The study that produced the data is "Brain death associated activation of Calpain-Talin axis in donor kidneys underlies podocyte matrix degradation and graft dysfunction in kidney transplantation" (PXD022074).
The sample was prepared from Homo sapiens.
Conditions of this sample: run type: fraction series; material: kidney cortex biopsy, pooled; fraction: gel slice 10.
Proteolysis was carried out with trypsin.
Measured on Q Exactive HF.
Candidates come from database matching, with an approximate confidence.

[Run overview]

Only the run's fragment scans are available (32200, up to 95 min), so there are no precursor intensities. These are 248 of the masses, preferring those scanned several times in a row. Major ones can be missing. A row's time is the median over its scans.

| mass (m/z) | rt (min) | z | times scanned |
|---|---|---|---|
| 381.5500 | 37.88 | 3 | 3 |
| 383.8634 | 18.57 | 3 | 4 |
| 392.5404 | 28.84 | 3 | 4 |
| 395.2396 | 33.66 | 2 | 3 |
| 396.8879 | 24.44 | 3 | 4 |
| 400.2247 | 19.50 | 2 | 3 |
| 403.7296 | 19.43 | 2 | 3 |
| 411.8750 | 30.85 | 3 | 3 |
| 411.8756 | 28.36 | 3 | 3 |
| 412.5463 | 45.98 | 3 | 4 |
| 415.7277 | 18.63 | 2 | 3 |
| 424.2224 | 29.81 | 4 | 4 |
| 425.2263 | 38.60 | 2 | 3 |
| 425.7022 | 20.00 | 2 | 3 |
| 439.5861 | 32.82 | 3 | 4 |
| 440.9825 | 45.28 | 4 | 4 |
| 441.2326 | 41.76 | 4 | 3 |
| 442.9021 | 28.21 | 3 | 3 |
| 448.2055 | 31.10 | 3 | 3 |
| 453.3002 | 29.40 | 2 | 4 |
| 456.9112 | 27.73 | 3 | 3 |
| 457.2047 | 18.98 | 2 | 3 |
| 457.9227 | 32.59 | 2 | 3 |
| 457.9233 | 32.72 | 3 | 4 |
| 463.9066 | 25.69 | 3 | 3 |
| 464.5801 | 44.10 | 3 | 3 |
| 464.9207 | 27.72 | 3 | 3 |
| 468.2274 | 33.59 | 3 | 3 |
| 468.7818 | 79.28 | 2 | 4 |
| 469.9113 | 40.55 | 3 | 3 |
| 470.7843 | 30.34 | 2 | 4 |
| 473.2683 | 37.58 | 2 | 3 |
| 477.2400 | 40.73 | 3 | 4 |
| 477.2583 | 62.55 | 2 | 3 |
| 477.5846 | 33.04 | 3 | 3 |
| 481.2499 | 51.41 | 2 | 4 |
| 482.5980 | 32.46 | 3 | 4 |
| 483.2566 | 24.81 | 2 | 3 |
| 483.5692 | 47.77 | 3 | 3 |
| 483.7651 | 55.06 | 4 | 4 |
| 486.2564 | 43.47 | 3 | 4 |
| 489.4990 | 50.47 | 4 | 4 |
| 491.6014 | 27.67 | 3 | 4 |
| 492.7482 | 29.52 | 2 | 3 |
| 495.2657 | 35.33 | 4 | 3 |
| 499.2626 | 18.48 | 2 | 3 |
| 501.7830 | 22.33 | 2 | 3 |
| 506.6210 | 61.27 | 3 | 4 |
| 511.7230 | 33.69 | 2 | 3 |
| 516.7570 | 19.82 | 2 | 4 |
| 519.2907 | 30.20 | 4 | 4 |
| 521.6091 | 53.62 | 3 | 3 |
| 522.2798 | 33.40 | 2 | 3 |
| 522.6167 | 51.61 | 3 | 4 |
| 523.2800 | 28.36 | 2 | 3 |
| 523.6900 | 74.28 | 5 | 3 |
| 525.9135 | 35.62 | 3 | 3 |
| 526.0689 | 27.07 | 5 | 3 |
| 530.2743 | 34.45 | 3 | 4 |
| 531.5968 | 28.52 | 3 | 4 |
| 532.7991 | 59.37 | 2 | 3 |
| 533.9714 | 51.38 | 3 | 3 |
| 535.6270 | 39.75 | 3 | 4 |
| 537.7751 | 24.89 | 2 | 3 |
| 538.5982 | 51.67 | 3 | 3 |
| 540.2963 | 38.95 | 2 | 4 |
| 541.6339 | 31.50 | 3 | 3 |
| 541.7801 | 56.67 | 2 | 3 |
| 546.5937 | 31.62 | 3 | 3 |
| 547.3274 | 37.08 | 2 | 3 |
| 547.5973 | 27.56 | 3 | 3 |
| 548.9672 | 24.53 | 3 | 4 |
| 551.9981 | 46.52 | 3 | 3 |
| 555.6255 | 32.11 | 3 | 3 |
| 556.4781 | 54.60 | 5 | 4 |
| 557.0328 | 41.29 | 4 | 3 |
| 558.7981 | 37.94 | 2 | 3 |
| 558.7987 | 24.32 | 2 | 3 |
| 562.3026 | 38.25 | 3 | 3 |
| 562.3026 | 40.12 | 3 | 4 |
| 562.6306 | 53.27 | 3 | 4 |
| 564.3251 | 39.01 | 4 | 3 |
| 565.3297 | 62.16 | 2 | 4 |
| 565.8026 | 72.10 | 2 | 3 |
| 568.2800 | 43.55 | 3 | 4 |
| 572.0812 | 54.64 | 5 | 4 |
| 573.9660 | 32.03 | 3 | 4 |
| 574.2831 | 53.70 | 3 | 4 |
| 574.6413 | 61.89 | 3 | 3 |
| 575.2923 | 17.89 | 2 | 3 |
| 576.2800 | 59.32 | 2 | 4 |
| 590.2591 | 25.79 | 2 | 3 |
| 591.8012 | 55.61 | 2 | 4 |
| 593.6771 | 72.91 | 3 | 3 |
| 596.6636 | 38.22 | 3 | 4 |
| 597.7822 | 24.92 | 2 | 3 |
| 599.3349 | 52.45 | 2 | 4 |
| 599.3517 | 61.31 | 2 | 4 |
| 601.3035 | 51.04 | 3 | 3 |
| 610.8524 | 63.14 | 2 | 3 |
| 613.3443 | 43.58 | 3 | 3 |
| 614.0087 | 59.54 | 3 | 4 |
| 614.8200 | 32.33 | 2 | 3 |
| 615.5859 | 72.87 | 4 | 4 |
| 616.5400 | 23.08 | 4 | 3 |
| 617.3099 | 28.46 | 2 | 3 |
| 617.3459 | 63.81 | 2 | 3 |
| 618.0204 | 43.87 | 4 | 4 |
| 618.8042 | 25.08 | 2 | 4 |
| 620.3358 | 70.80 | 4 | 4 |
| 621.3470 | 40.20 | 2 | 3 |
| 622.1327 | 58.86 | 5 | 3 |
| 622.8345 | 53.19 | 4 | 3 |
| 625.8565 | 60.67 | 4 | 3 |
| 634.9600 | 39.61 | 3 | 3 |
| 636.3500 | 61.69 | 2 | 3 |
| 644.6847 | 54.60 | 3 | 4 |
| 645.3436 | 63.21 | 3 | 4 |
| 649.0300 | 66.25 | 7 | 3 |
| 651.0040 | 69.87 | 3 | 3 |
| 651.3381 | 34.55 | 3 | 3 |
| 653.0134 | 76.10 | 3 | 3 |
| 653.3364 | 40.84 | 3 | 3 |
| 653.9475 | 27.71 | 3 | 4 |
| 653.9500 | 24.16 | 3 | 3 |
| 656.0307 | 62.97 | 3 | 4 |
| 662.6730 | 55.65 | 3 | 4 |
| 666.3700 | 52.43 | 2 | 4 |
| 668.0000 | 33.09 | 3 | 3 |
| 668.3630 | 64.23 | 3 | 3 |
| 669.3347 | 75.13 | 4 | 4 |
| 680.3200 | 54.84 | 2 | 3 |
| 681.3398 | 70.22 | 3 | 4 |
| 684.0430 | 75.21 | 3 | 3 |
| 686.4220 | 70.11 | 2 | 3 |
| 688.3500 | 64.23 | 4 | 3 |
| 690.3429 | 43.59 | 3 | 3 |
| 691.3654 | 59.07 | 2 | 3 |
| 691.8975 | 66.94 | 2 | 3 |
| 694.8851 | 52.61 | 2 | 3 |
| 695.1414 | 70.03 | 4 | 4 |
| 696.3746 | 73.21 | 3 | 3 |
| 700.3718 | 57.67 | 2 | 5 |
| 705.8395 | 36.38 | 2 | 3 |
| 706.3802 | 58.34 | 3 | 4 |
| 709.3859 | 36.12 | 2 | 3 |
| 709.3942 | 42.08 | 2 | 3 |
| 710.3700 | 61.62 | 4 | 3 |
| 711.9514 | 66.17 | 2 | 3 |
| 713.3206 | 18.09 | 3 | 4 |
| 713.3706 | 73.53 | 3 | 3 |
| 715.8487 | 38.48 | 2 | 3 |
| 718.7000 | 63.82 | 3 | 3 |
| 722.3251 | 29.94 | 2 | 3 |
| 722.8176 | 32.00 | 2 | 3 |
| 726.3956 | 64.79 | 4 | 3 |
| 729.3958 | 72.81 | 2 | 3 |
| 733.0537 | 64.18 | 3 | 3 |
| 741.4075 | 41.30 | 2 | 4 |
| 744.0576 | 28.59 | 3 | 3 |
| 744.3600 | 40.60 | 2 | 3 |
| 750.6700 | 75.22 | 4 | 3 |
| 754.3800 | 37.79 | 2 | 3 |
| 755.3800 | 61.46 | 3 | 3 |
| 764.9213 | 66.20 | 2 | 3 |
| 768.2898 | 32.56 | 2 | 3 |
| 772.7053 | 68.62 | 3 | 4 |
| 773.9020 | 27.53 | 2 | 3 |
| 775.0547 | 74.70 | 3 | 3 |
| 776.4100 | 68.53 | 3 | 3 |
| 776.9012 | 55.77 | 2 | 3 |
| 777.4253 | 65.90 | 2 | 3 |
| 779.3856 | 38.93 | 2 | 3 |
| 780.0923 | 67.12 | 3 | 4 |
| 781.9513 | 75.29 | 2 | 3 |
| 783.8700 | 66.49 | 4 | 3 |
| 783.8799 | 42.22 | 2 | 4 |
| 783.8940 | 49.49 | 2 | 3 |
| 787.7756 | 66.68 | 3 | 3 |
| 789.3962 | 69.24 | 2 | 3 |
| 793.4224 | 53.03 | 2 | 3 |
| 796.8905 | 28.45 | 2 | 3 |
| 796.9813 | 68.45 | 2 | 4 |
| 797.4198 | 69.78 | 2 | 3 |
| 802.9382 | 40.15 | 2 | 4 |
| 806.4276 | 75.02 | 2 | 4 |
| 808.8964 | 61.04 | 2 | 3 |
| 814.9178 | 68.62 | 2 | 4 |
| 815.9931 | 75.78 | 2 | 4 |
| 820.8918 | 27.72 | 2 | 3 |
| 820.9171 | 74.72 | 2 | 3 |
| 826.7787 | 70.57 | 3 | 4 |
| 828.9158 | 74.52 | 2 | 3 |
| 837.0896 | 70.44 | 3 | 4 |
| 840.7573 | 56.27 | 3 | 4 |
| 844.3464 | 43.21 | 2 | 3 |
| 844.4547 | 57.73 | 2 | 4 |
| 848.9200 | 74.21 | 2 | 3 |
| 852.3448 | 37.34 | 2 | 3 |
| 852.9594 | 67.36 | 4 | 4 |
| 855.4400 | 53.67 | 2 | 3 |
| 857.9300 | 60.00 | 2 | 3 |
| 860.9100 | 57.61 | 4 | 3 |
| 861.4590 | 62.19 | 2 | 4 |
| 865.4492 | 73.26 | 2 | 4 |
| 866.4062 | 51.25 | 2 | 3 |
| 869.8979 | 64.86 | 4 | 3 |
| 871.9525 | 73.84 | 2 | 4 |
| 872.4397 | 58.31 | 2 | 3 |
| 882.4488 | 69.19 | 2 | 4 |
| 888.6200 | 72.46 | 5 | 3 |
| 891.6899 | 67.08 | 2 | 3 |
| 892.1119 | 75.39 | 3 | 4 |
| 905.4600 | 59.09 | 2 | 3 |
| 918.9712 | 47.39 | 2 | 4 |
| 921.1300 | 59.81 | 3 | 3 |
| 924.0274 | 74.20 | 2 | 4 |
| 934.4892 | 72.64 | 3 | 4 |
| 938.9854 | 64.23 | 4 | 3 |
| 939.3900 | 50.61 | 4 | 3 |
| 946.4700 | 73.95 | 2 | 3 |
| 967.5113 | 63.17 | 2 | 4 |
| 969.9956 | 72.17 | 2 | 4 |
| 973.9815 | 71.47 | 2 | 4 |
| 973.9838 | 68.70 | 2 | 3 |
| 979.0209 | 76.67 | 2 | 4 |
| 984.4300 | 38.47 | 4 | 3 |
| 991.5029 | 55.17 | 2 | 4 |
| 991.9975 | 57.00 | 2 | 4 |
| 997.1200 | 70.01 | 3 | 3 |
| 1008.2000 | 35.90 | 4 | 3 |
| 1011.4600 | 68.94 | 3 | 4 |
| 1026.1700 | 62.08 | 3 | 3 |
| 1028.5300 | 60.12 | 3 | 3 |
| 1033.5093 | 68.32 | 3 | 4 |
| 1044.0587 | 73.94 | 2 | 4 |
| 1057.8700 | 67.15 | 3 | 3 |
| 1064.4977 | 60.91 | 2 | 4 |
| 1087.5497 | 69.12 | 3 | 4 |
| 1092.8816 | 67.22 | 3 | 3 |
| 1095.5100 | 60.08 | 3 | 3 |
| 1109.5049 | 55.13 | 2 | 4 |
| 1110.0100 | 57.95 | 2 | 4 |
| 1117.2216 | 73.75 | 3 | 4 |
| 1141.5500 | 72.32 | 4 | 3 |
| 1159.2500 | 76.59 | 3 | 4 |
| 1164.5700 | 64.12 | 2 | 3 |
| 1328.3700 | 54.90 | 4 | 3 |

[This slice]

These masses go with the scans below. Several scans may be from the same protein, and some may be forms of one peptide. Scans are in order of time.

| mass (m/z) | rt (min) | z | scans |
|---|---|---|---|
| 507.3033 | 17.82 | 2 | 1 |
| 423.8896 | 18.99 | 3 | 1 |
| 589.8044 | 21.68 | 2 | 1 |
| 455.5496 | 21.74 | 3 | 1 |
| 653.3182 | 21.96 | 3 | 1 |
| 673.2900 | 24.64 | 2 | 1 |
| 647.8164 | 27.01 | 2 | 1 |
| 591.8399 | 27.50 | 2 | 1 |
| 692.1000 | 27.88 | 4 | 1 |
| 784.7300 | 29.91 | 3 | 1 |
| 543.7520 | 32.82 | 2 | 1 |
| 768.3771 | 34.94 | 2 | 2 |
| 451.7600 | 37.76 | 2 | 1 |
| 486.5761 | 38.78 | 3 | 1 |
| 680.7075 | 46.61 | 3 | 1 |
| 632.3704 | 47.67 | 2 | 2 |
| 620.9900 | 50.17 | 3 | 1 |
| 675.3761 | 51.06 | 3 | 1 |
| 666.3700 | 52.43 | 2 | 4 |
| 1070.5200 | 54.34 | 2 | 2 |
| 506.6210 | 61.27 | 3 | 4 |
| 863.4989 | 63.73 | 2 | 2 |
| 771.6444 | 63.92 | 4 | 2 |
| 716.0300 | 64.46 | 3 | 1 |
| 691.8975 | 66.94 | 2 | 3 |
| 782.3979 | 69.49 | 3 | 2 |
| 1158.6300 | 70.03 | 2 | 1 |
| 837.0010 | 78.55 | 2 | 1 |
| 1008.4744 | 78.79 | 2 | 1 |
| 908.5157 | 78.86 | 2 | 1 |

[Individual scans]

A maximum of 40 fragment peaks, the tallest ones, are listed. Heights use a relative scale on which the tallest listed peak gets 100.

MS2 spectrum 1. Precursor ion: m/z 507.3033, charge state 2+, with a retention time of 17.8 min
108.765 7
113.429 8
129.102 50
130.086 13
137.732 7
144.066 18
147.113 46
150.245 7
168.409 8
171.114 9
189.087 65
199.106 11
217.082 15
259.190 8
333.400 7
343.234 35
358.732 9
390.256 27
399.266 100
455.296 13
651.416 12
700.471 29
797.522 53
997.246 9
Identified fragments:
y1-H2O: 129.102
y1-NH3: 130.086
y1: 147.113
int TP-CO: 171.114
a2: 189.087
int TP: 199.106
b2: 217.082
y3: 343.234
y7-H2O^2+: 390.256
y7^2+: 399.266
int PTKK: 455.296
int PTKKPV: 651.416
y6: 700.471
y7: 797.522
Rank 1: DTPTKKPVK (secure, 98%)

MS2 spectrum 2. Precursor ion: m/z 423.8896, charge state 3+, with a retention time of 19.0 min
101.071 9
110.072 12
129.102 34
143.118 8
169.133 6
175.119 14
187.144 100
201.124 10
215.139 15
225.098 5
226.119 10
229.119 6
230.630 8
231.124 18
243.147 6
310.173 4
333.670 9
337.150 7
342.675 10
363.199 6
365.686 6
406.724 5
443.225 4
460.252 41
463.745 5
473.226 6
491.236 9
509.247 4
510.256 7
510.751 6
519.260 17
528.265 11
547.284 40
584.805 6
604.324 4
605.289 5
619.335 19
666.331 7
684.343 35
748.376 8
Identified fragments:
imm. H: 110.072
y1: 175.119
a2: 187.144
b2: 215.139
int HS: 225.098
y4^2+: 230.630
int NK: 243.147
y6-H2O^2+: 333.670
y6^2+: 342.675
y3: 363.199
y7^2+: 406.724
y4-NH3: 443.225
y4: 460.252
y8^2+: 463.745
int ENKH: 509.247
y9-H2O^2+: 519.260
y9^2+: 528.265
y5: 547.284
y10^2+: 584.805
y6-H2O: 666.331
y6: 684.343
Rank 1: TLENKHSPSTR (secure, 99%)

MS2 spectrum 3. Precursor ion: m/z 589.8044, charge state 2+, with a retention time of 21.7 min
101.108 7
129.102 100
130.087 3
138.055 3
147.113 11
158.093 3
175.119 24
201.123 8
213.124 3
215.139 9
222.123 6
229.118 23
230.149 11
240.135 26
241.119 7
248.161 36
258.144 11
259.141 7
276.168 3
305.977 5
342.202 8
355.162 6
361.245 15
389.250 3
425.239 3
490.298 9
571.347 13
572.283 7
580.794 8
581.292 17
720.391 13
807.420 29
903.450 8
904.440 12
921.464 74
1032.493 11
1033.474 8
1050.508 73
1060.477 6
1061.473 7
Identified fragments:
a1: 101.108
y1-NH3: 158.093
y1: 175.119
int TL: 215.139
a2: 230.149
b2-H2O: 240.135
b2-NH3: 241.119
b2: 258.144
y2-NH3: 259.141
y2: 276.168
b3-NH3: 355.162
y3: 389.250
y4: 490.298
parent-H2O^2+: 580.794
parent-NH3^2+: 581.292
y6: 720.391
y7: 807.420
b8: 903.450
y8-NH3: 904.440
y8: 921.464
y9-H2O: 1032.493
y9-NH3: 1033.474
y9: 1050.508
Rank 1: KENSETTLTR (secure, 99%)

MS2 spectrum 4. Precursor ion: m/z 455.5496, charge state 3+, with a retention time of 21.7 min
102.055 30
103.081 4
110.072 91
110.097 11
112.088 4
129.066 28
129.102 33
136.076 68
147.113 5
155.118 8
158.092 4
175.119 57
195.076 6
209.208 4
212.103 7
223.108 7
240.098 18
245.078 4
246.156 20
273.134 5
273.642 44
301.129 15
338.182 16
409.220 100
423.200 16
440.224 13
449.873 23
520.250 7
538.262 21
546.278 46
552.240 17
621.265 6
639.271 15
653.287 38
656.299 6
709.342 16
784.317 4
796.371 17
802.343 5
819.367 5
Identified fragments:
imm. E: 102.055
imm. H: 110.072
imm. R-NH3: 112.088
imm. Y: 136.076
b1: 155.118
y1-NH3: 158.092
y1: 175.119
b4-NH3^2+: 212.103
y2: 246.156
int YH-CO: 273.134
y4^2+: 273.642
int YH: 301.129
y3: 409.220
b4-NH3: 423.200
b4: 440.224
parent-NH3^3+: 449.873
y4: 546.278
b5-NH3: 552.240
b6-NH3: 639.271
b6: 656.299
y5: 709.342
y6: 796.371
b7-NH3: 802.343
b7: 819.367
Rank 1: [Delta:H(2)C(2)]-KGNNESYHYAR (probable, 85%); or something unlisted (outside chance, 15%)

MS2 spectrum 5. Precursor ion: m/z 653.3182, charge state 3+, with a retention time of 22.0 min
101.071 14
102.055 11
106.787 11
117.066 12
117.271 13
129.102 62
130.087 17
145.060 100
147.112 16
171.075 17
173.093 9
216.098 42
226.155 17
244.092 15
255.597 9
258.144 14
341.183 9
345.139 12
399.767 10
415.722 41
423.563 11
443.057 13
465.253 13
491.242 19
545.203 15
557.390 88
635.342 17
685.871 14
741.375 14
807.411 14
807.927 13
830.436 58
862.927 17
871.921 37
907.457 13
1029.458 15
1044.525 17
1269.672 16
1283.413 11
Identified fragments:
imm. Q: 101.071
imm. E: 102.055
a2: 117.066
y1-H2O: 129.102
y1-NH3: 130.087
b2: 145.060
y1: 147.112
b3: 216.098
int PK: 226.155
int DQ: 244.092
y2-H2O: 258.144
int PKD: 341.183
b4: 345.139
y8^2+: 415.722
y9^2+: 465.253
y5: 491.242
y12^2+: 635.342
y13^2+: 685.871
y14-NH3^2+: 741.375
y15^2+: 807.411
y8: 830.436
y16-H2O^2+: 862.927
y16^2+: 871.921
y17^2+: 907.457
b10: 1029.458
y10: 1044.525
y12: 1269.672
Rank 1: SGAEDQTPKDVPNKSGAEK (secure, 99%)

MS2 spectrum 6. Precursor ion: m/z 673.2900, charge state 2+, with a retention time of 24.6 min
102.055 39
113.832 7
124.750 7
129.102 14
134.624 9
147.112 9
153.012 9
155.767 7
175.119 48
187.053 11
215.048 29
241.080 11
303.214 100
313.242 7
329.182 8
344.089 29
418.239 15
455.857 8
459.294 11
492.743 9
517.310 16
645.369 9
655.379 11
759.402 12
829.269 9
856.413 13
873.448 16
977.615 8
Identified fragments:
imm. E: 102.055
y1: 175.119
a2: 187.053
b2: 215.048
y2: 303.214
b3: 344.089
y3: 418.239
y8-H2O^2+: 492.743
y4: 517.310
y5: 645.369
y6: 759.402
b7: 829.269
y7-NH3: 856.413
y7: 873.448
Rank 1: C[Pyro-carbamidomethyl]AEENNQVDKR (favoured, 75%); or something unlisted (outside chance, 25%)

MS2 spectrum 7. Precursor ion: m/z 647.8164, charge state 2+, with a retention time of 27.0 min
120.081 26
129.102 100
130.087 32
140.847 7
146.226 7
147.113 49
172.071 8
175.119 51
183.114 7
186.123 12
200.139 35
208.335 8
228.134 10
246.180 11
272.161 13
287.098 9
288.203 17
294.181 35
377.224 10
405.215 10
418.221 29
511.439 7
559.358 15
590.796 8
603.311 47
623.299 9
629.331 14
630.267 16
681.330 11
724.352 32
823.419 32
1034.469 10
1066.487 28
Identified fragments:
imm. F: 120.081
y1-H2O: 129.102
y1-NH3: 130.087
y1: 147.113
b2: 172.071
int VTA: 272.161
b3: 287.098
y2: 294.181
y3-H2O: 405.215
y11^2+: 590.796
y5: 623.299
y6: 724.352
y7: 823.419
Rank 1: NGDGKVTAEEFK (secure, 99%)

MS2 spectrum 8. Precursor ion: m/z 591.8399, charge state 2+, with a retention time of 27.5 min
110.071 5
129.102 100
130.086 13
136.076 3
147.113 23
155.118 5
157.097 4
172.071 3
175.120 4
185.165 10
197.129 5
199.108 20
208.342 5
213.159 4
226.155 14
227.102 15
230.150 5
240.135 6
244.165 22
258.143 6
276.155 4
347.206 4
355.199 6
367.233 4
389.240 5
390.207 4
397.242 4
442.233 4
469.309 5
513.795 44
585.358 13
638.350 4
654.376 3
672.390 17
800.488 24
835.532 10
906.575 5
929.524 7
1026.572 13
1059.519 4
Identified fragments:
a2: 129.102
y1-NH3: 130.086
y1: 147.113
b2: 157.097
int VL-CO: 185.165
int VP: 197.129
int PE-CO: 199.108
int VL: 213.159
a3: 226.155
int PE: 227.102
y2-H2O: 258.143
y2: 276.155
int PEK: 355.199
y3: 389.240
int SPVL: 397.242
int PEKS: 442.233
y9^2+: 513.795
y5: 585.358
int PEKSPV: 638.350
y6-H2O: 654.376
y6: 672.390
y7: 800.488
y8: 929.524
y9: 1026.572
Rank 1: GVPEKSPVLEK (secure, 99%)

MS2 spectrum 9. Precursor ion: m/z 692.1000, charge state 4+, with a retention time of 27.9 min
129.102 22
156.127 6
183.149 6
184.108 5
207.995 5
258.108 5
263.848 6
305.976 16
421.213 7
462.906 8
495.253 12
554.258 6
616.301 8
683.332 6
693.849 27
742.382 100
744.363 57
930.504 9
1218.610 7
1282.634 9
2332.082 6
Identified fragments:
int EQ: 258.108
b8^2+: 421.213
y14^3+: 462.906
y15^3+: 495.253
b6: 616.301
y14^2+: 693.849
y15^2+: 742.382
b7: 744.363
y8: 930.504
y12: 1218.610
b12: 1282.634
Rank 1: RATASEQPLAQEPPASGGSPATTKEQR (probable, 90%)

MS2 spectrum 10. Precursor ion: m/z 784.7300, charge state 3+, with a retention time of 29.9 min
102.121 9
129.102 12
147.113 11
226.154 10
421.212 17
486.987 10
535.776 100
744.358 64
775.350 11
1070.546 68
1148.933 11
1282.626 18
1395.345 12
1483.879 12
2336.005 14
Against scan 9, the neutral mass is about 413.20 Da lighter. Shared peaks include that scan's b7, b8^2+ and b12. Moved by the same mass, divided by the ion's charge: scan 9's y15^2+ to 535.776 (y12^2+ here).
Identified fragments:
y1-H2O: 129.102
y1: 147.113
b8^2+: 421.212
y12^2+: 535.776
b7: 744.358
y12: 1070.546
b12: 1282.626
Rank 1: RATASEQPLAQEPPASGGSPATTK (uncertain, 60%); or something unlisted (uncertain, 40%)

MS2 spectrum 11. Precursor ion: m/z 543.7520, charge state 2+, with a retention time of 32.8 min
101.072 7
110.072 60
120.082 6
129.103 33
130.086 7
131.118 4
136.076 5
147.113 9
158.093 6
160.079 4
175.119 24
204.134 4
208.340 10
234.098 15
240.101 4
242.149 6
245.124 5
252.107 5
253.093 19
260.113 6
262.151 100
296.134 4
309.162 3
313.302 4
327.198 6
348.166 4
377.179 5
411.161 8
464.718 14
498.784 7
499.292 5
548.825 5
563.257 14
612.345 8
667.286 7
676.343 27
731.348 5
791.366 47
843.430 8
Identified fragments:
imm. H: 110.072
y1-NH3: 158.093
y1: 175.119
y2-NH3: 245.124
int HD: 253.093
y2: 262.151
b3: 296.134
y3: 377.179
b4: 411.161
y7^2+: 464.718
y4: 563.257
y5: 676.343
y6: 791.366
Rank 1: GTHDLWDSR (secure, 99%)

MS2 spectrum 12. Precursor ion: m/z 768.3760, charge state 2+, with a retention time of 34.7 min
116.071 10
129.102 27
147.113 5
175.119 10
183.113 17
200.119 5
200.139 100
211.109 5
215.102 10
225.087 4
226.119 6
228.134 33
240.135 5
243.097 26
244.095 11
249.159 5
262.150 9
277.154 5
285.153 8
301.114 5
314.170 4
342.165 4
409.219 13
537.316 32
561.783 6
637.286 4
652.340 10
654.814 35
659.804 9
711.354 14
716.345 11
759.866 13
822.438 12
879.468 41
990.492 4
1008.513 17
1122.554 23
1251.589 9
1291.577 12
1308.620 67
Identified fragments:
y1: 175.119
a2: 200.139
b2-NH3: 211.109
b2: 228.134
y2: 262.150
b3: 285.153
int GEN: 301.114
y3: 409.219
y4: 537.316
y10^2+: 561.783
y5: 652.340
y12^2+: 654.814
y13^2+: 711.354
parent-NH3^2+: 759.866
y7: 822.438
y8: 879.468
y9-H2O: 990.492
y9: 1008.513
y10: 1122.554
y11: 1251.589
y12-NH3: 1291.577
y12: 1308.620
Rank 1: NIGENEGGIDKFSR (secure, 99%)

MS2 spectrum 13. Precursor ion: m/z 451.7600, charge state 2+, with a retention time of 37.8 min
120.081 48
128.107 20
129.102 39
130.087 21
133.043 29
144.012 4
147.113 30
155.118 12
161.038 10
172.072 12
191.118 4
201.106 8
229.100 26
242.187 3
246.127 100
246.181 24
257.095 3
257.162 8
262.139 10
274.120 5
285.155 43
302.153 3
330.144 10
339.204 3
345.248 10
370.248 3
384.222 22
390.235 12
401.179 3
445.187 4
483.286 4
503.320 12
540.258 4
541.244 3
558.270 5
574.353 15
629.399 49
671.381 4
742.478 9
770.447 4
Identified fragments:
y1-H2O: 129.102
y1-NH3: 130.087
a1: 133.043
y1: 147.113
int GN: 172.072
a2: 246.127
y2: 246.181
b2: 274.120
int LGN: 285.155
y3: 345.248
int GNIV: 384.222
b4: 445.187
b5-H2O: 540.258
b5-NH3: 541.244
b5: 558.270
y6: 629.399
y7: 742.478
Rank 1: C[Carbamidomethyl]LGNIVVK (secure, 99%)

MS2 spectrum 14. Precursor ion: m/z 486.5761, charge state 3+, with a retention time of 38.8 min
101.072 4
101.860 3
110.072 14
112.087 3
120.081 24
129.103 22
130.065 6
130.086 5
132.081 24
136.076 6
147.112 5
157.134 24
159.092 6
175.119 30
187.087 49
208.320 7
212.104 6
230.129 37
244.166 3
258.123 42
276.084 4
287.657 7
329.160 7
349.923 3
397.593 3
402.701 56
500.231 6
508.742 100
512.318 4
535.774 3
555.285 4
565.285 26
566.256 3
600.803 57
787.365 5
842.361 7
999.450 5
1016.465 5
Identified fragments:
imm. Q: 101.072
imm. R-NH3: 112.087
imm. W: 159.092
y1: 175.119
a2: 230.129
b2: 258.123
y4^2+: 287.657
b3: 329.160
y6^2+: 402.701
y8-NH3^2+: 500.231
y8^2+: 508.742
y9^2+: 565.285
y10^2+: 600.803
y6-NH3: 787.365
y8-NH3: 999.450
y8: 1016.465
Rank 1: AWAIPDTEQRDR (secure, 99%)

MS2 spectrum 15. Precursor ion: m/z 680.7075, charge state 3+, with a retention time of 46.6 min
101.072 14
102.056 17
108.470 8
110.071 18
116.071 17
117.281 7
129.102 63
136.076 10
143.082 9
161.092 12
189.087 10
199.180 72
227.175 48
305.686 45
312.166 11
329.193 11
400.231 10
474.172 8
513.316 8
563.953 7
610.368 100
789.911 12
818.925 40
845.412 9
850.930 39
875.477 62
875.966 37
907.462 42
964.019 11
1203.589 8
Identified fragments:
imm. E: 102.056
imm. Y: 136.076
a2: 199.180
b2: 227.175
y6^2+: 305.686
y3-NH3: 312.166
y3: 329.193
y4: 400.231
y5: 513.316
y6: 610.368
y15^2+: 850.930
y16-CH4SO^2+: 875.477
y16^2+: 907.462
y17^2+: 964.019
Rank 1: ILIYNRPNM[Oxidation]EAVPLAPGR (probable, 90%)

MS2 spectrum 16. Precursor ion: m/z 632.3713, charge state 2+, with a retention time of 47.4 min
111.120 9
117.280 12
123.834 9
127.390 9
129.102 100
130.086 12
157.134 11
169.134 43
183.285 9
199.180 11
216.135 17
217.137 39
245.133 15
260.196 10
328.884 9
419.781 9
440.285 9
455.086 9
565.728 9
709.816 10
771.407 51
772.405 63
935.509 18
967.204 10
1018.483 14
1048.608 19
Identified fragments:
y1-H2O: 129.102
y1-NH3: 130.086
b2: 216.135
y2: 260.196
y8: 935.509
y9: 1048.608
Rank 1: SKISVNDFIIK (favoured, 80%); or something unlisted (outside chance, 20%)

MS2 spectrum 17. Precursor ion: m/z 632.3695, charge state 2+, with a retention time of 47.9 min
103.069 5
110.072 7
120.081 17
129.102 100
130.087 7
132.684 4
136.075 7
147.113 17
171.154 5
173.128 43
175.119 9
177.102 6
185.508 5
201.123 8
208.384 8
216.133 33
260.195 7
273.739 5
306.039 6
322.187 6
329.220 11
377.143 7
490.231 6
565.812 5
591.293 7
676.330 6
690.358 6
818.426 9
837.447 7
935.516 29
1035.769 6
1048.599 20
Identified fragments:
imm. F: 120.081
y1-H2O: 129.102
y1-NH3: 130.087
y1: 147.113
b2: 216.133
y2: 260.195
b3: 329.220
int NDF: 377.143
int NDFI: 490.231
y8: 935.516
y9: 1048.599
Rank 1: SKISVNDFIIK (favoured, 80%); or something unlisted (outside chance, 20%)

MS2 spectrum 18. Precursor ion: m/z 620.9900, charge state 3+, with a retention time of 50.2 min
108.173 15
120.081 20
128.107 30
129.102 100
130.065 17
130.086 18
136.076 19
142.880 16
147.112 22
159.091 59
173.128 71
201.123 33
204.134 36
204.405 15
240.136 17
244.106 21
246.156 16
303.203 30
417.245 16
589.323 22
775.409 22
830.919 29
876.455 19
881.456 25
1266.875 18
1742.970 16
Identified fragments:
y1-H2O: 129.102
y1-NH3: 130.086
y1: 147.112
imm. W: 159.091
a2: 173.128
b2: 201.123
y2: 204.134
b3-H2O: 240.136
int GW: 244.106
y3: 303.203
y4: 417.245
y6: 589.323
y7: 775.409
y15^2+: 830.919
y8: 876.455
y16^2+: 881.456
Rank 1: VTGWGNLKETWTANVGK (secure, 99%)

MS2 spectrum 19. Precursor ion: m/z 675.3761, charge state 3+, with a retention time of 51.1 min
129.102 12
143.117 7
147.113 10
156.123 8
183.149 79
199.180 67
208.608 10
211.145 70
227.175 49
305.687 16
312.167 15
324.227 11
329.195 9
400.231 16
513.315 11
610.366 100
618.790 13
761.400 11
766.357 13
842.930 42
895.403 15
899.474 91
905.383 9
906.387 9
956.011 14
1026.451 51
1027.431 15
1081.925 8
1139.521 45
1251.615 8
Relative to scan 15, this peptide measures about 15.99 Da lighter. The peaks in common include that scan's b2, y3, y4, y5, y6 and y6^2+. Moved by the same mass, divided by the ion's charge: that scan's y15^2+ to 842.930, y16^2+ to 899.474, y17^2+ to 956.011.
Identified fragments:
int PL-CO: 183.149
a2: 199.180
int PL: 211.145
b2: 227.175
y6^2+: 305.687
y3-NH3: 312.167
y3: 329.195
y4: 400.231
y5: 513.315
y6: 610.366
y14^2+: 761.400
y15^2+: 842.930
y16^2+: 899.474
y17^2+: 956.011
Rank 1: ILIYNRPNMEAVPLAPGR (probable, 90%)

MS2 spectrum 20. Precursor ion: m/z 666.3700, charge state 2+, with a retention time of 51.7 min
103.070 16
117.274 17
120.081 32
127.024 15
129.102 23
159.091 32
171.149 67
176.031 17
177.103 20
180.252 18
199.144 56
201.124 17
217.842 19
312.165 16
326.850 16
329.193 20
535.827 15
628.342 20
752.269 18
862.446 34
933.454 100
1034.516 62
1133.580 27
Identified fragments:
imm. F: 120.081
a2: 171.149
b2: 199.144
int VT: 201.124
y3-NH3: 312.165
y3: 329.193
y6: 628.342
y8: 862.446
y10: 1034.516
y11: 1133.580
Rank 1: VVVTASFGIEPGR (probable, 90%)

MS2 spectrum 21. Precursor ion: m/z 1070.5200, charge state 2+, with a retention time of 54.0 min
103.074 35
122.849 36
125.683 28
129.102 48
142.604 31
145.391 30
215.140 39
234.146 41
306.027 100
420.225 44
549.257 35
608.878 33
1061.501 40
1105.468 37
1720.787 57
Identified fragments:
y1-H2O: 129.102
b2: 215.140
y2: 234.146
y3: 420.225
y4: 549.257
parent-H2O^2+: 1061.501
Rank 1: TLFVAGERC[Carbamidomethyl]DVETLEWSK (uncertain, 60%); or something unlisted (uncertain, 40%)

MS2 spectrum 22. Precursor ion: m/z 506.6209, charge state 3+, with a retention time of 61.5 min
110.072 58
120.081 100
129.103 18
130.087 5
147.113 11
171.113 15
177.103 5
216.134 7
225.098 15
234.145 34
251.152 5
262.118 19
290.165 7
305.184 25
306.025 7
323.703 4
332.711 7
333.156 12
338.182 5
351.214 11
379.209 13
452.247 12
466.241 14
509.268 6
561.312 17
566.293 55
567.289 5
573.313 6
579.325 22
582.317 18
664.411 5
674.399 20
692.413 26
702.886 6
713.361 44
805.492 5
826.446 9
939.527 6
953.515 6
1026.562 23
Identified fragments:
imm. H: 110.072
imm. F: 120.081
y1-H2O: 129.103
y1-NH3: 130.087
y1: 147.113
b2: 171.113
y2-H2O: 216.134
int HS: 225.098
y2: 234.145
int IH: 251.152
int FGG: 262.118
b6^2+: 290.165
y3: 305.184
int GGFA: 333.156
int IHS: 338.182
int GAIH: 379.209
y4: 452.247
y5: 509.268
b6-H2O: 561.312
y6: 566.293
y11-H2O^2+: 573.313
b6: 579.325
y11^2+: 582.317
a7: 664.411
b7-H2O: 674.399
b7: 692.413
y14^2+: 702.886
y7: 713.361
b8: 805.492
y8: 826.446
y9: 939.527
y10: 1026.562
Rank 1: IGAIHSLIFGGFASK (secure, 99%)

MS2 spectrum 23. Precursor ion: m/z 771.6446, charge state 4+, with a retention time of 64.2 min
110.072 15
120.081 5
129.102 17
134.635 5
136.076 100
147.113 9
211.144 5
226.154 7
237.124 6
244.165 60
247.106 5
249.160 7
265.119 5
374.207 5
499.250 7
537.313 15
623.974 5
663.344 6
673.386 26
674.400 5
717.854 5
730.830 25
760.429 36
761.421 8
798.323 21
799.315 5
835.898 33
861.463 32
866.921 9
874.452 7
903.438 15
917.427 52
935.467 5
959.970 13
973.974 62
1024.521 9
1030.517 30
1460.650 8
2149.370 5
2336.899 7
Identified fragments:
imm. H: 110.072
y1-H2O: 129.102
imm. Y: 136.076
y1: 147.113
int PL: 211.144
y2-H2O: 226.154
int YT-CO: 237.124
y2: 244.165
int YT-H2O: 247.106
y5-H2O^2+: 249.160
int YT: 265.119
int PLY: 374.207
int PVLSEH: 663.344
y7: 673.386
b13^2+: 730.830
y8: 760.429
b7: 798.323
b15^2+: 835.898
y9: 861.463
b16^2+: 917.427
b17^2+: 973.974
y10: 1024.521
b18^2+: 1030.517
b13: 1460.650
Rank 1: AQSHDC[Carbamidomethyl]VPVLSEHPLYILYTSGTTGLPK (probable, 90%)

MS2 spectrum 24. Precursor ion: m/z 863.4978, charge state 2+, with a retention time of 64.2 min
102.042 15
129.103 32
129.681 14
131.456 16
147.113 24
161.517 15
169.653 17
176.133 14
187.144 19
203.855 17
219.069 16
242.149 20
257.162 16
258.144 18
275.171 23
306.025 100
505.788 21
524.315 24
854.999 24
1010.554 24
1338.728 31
Identified fragments: nothing assigned
Rank 1: unassigned

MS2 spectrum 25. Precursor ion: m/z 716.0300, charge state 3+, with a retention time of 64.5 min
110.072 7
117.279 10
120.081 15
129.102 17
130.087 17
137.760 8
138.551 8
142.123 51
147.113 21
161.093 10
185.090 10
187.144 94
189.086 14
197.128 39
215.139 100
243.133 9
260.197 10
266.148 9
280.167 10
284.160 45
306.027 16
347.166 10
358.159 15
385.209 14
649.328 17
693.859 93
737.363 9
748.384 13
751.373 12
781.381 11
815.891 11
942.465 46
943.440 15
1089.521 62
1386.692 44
Identified fragments:
imm. H: 110.072
imm. F: 120.081
y1-H2O: 129.102
y1-NH3: 130.087
y1: 147.113
int TS-CO: 161.093
int PS: 185.090
a2: 187.144
int TS: 189.086
b2-H2O: 197.128
b2: 215.139
int IE: 243.133
y2: 260.197
b3-H2O: 284.160
int IED: 358.159
b4-H2O: 385.209
y5: 649.328
y12^2+: 693.859
y6: 748.384
y13^2+: 751.373
y14^2+: 815.891
y8: 942.465
y9: 1089.521
y12: 1386.692
Rank 1: ITSTIEDPSIFGHVEEMLK (secure, 99%)

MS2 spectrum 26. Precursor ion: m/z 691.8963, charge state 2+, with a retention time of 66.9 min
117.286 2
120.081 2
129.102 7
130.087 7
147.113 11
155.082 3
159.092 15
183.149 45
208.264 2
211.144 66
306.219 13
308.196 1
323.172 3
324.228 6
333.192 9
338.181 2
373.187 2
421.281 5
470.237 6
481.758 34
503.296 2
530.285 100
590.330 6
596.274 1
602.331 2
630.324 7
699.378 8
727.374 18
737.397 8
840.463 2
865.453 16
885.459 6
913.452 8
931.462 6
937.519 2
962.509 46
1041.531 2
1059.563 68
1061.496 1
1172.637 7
Identified fragments:
imm. F: 120.081
y1-H2O: 129.102
y1-NH3: 130.087
y1: 147.113
int PG: 155.082
imm. W: 159.092
a2: 183.149
b2: 211.144
b3-H2O: 306.219
int PLP: 308.196
int PPGA: 323.172
b3: 324.228
y2: 333.192
int PGAF: 373.187
b4: 421.281
int PPGAF: 470.237
y9^2+: 481.758
y4: 503.296
y10^2+: 530.285
y5: 590.330
y6: 737.397
y8: 865.453
b10: 937.519
y9: 962.509
y10: 1059.563
y11: 1172.637
Rank 1: LPLPPGAFSGLWK (secure, 99%)

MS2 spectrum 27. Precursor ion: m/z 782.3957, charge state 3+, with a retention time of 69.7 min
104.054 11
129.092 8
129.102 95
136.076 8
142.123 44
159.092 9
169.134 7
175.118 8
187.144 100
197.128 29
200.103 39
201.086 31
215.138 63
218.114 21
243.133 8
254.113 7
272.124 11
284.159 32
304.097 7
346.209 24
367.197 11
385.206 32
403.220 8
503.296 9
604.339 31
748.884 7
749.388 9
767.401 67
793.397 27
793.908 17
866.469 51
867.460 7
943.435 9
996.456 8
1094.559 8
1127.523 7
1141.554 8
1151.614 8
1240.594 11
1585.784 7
Against scan 25, the neutral mass is about 199.10 Da heavier. The peaks in common include scan 25's b2. Moved by the same mass, divided by the ion's charge: that scan's y1 to 346.209 (y3 here), y8 to 1141.554 (y10 here), y12 to 1585.784 (y14 here), y12^2+ to 793.397 (y14^2+ here).
Identified fragments:
imm. M: 104.054
a2: 187.144
b2-H2O: 197.128
y2-H2O: 200.103
y2-NH3: 201.086
b2: 215.138
y2: 218.114
int IE: 243.133
b3-H2O: 284.159
y3: 346.209
b4-H2O: 385.206
b4: 403.220
b14^2+: 749.388
y14^2+: 793.397
y10: 1141.554
y14: 1585.784
Rank 1: ITSTIEDPSIFGHVEEMLKQA (probable, 90%)

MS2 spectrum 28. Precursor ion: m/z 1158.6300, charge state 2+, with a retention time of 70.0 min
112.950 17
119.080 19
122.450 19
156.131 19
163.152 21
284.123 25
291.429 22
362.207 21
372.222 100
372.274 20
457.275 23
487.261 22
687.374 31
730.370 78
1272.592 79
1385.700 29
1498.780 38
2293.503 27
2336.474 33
Identified fragments:
b3: 362.207
y3: 372.222
b4-H2O: 457.275
b6-H2O: 687.374
y7: 730.370
y13: 1385.700
y14: 1498.780
Rank 1: IFTLETILISNNQVGSVDPQK (probable, 90%)

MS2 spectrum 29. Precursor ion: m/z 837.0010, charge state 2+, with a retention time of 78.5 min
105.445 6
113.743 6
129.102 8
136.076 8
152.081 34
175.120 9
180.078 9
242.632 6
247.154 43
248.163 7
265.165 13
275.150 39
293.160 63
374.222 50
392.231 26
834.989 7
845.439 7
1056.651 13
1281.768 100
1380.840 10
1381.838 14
Identified fragments:
a1: 152.081
y1: 175.120
b1: 180.078
a2: 265.165
b2-H2O: 275.150
b2: 293.160
b3-H2O: 374.222
b3: 392.231
y9: 1056.651
y12: 1281.768
y13: 1380.840
y13 iso1: 1381.838
Rank 1: [Acetyl]-HLVPGAPFLLQALVR (outside chance, 35%); or something unlisted (favoured, 65%)

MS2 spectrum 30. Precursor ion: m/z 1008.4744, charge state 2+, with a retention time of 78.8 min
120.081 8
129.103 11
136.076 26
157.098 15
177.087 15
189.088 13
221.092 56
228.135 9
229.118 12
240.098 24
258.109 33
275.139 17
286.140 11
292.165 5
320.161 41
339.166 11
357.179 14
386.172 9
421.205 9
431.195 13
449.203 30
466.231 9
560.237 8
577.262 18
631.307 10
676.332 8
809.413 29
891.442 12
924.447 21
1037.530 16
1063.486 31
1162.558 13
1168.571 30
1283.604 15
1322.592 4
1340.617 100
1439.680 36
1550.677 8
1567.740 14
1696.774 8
Identified fragments:
imm. F: 120.081
int GV-CO: 129.103
imm. Y: 136.076
int GV: 157.098
y2: 177.087
int TS: 189.088
b2: 221.092
int QV: 228.135
int VE: 229.118
int EQ-H2O: 240.098
int EQ: 258.109
int GVE: 286.140
a3: 292.165
b3: 320.161
int VEQ-H2O: 339.166
int VEQ: 357.179
a4: 421.205
b4-H2O: 431.195
b4: 449.203
b5-NH3: 560.237
b5: 577.262
b6: 676.332
y7: 809.413
y8: 924.447
y9: 1037.530
y10: 1168.571
y11: 1283.604
y12-H2O: 1322.592
y12: 1340.617
y13: 1439.680
y14: 1567.740
y15: 1696.774
Rank 1: YGVEQVGDMIDRLFDTSA (secure, 99%)

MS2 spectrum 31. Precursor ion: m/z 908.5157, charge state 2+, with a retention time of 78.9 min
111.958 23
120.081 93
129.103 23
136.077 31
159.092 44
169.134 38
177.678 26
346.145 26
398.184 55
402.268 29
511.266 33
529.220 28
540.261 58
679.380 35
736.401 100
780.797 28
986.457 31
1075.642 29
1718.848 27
Identified fragments:
y1-H2O: 129.103
imm. Y: 136.077
imm. W: 159.092
y4: 402.268
int PWNI: 511.266
b4: 529.220
y7: 679.380
y8: 736.401
y11: 1075.642
Rank 1: MPWNIVLLLGGGYALAK (probable, 90%)

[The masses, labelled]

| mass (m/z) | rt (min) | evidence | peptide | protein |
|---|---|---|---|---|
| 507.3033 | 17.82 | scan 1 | DTPTKKPVK | EXOC7 |
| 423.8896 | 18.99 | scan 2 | TLENKHSPSTR | ACSS3 |
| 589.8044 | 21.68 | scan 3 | KENSETTLTR | LAD1 |
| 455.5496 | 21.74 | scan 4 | [Delta:H(2)C(2)]-KGNNESYHYAR | GBE1 |
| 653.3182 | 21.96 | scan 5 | SGAEDQTPKDVPNKSGAEK | TGOLN2 |
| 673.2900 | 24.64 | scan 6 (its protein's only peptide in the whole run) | C[Pyro-carbamidomethyl]AEENNQVDKR (uncertain) | SLC1A1, if the peptide is right (rests on one peptide) |
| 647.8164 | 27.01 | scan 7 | NGDGKVTAEEFK | FKBP9 (or a close relative) |
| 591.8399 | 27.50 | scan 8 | GVPEKSPVLEK | LAD1 |
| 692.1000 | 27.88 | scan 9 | RATASEQPLAQEPPASGGSPATTKEQR | LAD1 |
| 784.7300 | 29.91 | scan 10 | RATASEQPLAQEPPASGGSPATTK (uncertain) | LAD1, if the peptide is right |
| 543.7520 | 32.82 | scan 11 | GTHDLWDSR | GBE1 |
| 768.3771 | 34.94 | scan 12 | NIGENEGGIDKFSR | GBE1 |
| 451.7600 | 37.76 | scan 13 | C[Carbamidomethyl]LGNIVVK | ACSS3 |
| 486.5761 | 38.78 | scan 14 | AWAIPDTEQRDR | EXOC7 |
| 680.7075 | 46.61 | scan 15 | ILIYNRPNM[Oxidation]EAVPLAPGR | ACSS3 |
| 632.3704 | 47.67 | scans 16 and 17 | SKISVNDFIIK (uncertain) | DLAT, if the peptide is right |
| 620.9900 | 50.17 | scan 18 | VTGWGNLKETWTANVGK | F2 |
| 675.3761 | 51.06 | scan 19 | ILIYNRPNMEAVPLAPGR | ACSS3 |
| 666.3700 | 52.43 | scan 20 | VVVTASFGIEPGR | ACSS3 |
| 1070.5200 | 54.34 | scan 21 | TLFVAGERC[Carbamidomethyl]DVETLEWSK (uncertain) | ACSS3, if the peptide is right |
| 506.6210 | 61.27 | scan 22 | IGAIHSLIFGGFASK | ACSS3 |
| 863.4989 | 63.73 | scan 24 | not assigned | - |
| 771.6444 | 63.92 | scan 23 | AQSHDC[Carbamidomethyl]VPVLSEHPLYILYTSGTTGLPK | ACSS3 |
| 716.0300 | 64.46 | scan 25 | ITSTIEDPSIFGHVEEMLK | ACSS3 |
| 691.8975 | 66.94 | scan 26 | LPLPPGAFSGLWK | ACSS3 |
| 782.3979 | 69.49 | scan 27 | ITSTIEDPSIFGHVEEMLKQA | ACSS3 |
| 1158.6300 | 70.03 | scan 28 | IFTLETILISNNQVGSVDPQK | LRRC40 |
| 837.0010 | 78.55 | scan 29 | [Acetyl]-HLVPGAPFLLQALVR (only a guess) | C4A (or a close relative), if the peptide is right |
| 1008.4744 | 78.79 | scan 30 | YGVEQVGDMIDRLFDTSA | EXOC7 |
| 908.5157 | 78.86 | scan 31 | MPWNIVLLLGGGYALAK | SLC13A2 |

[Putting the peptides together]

- Scans 1, 14 and 30: 3 peptides of Exocyst complex component 7 (EXOC7, Q9UPT5). These scans cover residues 259-267, 672-683 and 718-735 of its 735 residues.
- Scans 2, 13, 15, 19, 20, 22, 23, 25, 26 and 27: 9 peptides of Acyl-CoA synthetase short-chain family member 3, mitochondrial (ACSS3, Q9H6R3). These scans cover residues 93-103, 191-205, 218-230, 252-269, 280-307, 498-518 and 666-686 of its 686 residues. Scan 21 may belong here too.
- Scans 3, 8 and 9: 3 peptides of Ladinin-1 (LAD1, O00515). These scans cover residues 172-182, 283-309 and 382-391 of its 517 residues. Scan 10 may belong here too.
- Scans 4, 11 and 12: 3 peptides of 1,4-alpha-glucan-branching enzyme (GBE1, Q04446). These scans cover residues 58-71, 317-325 and 554-564 of its 702 residues.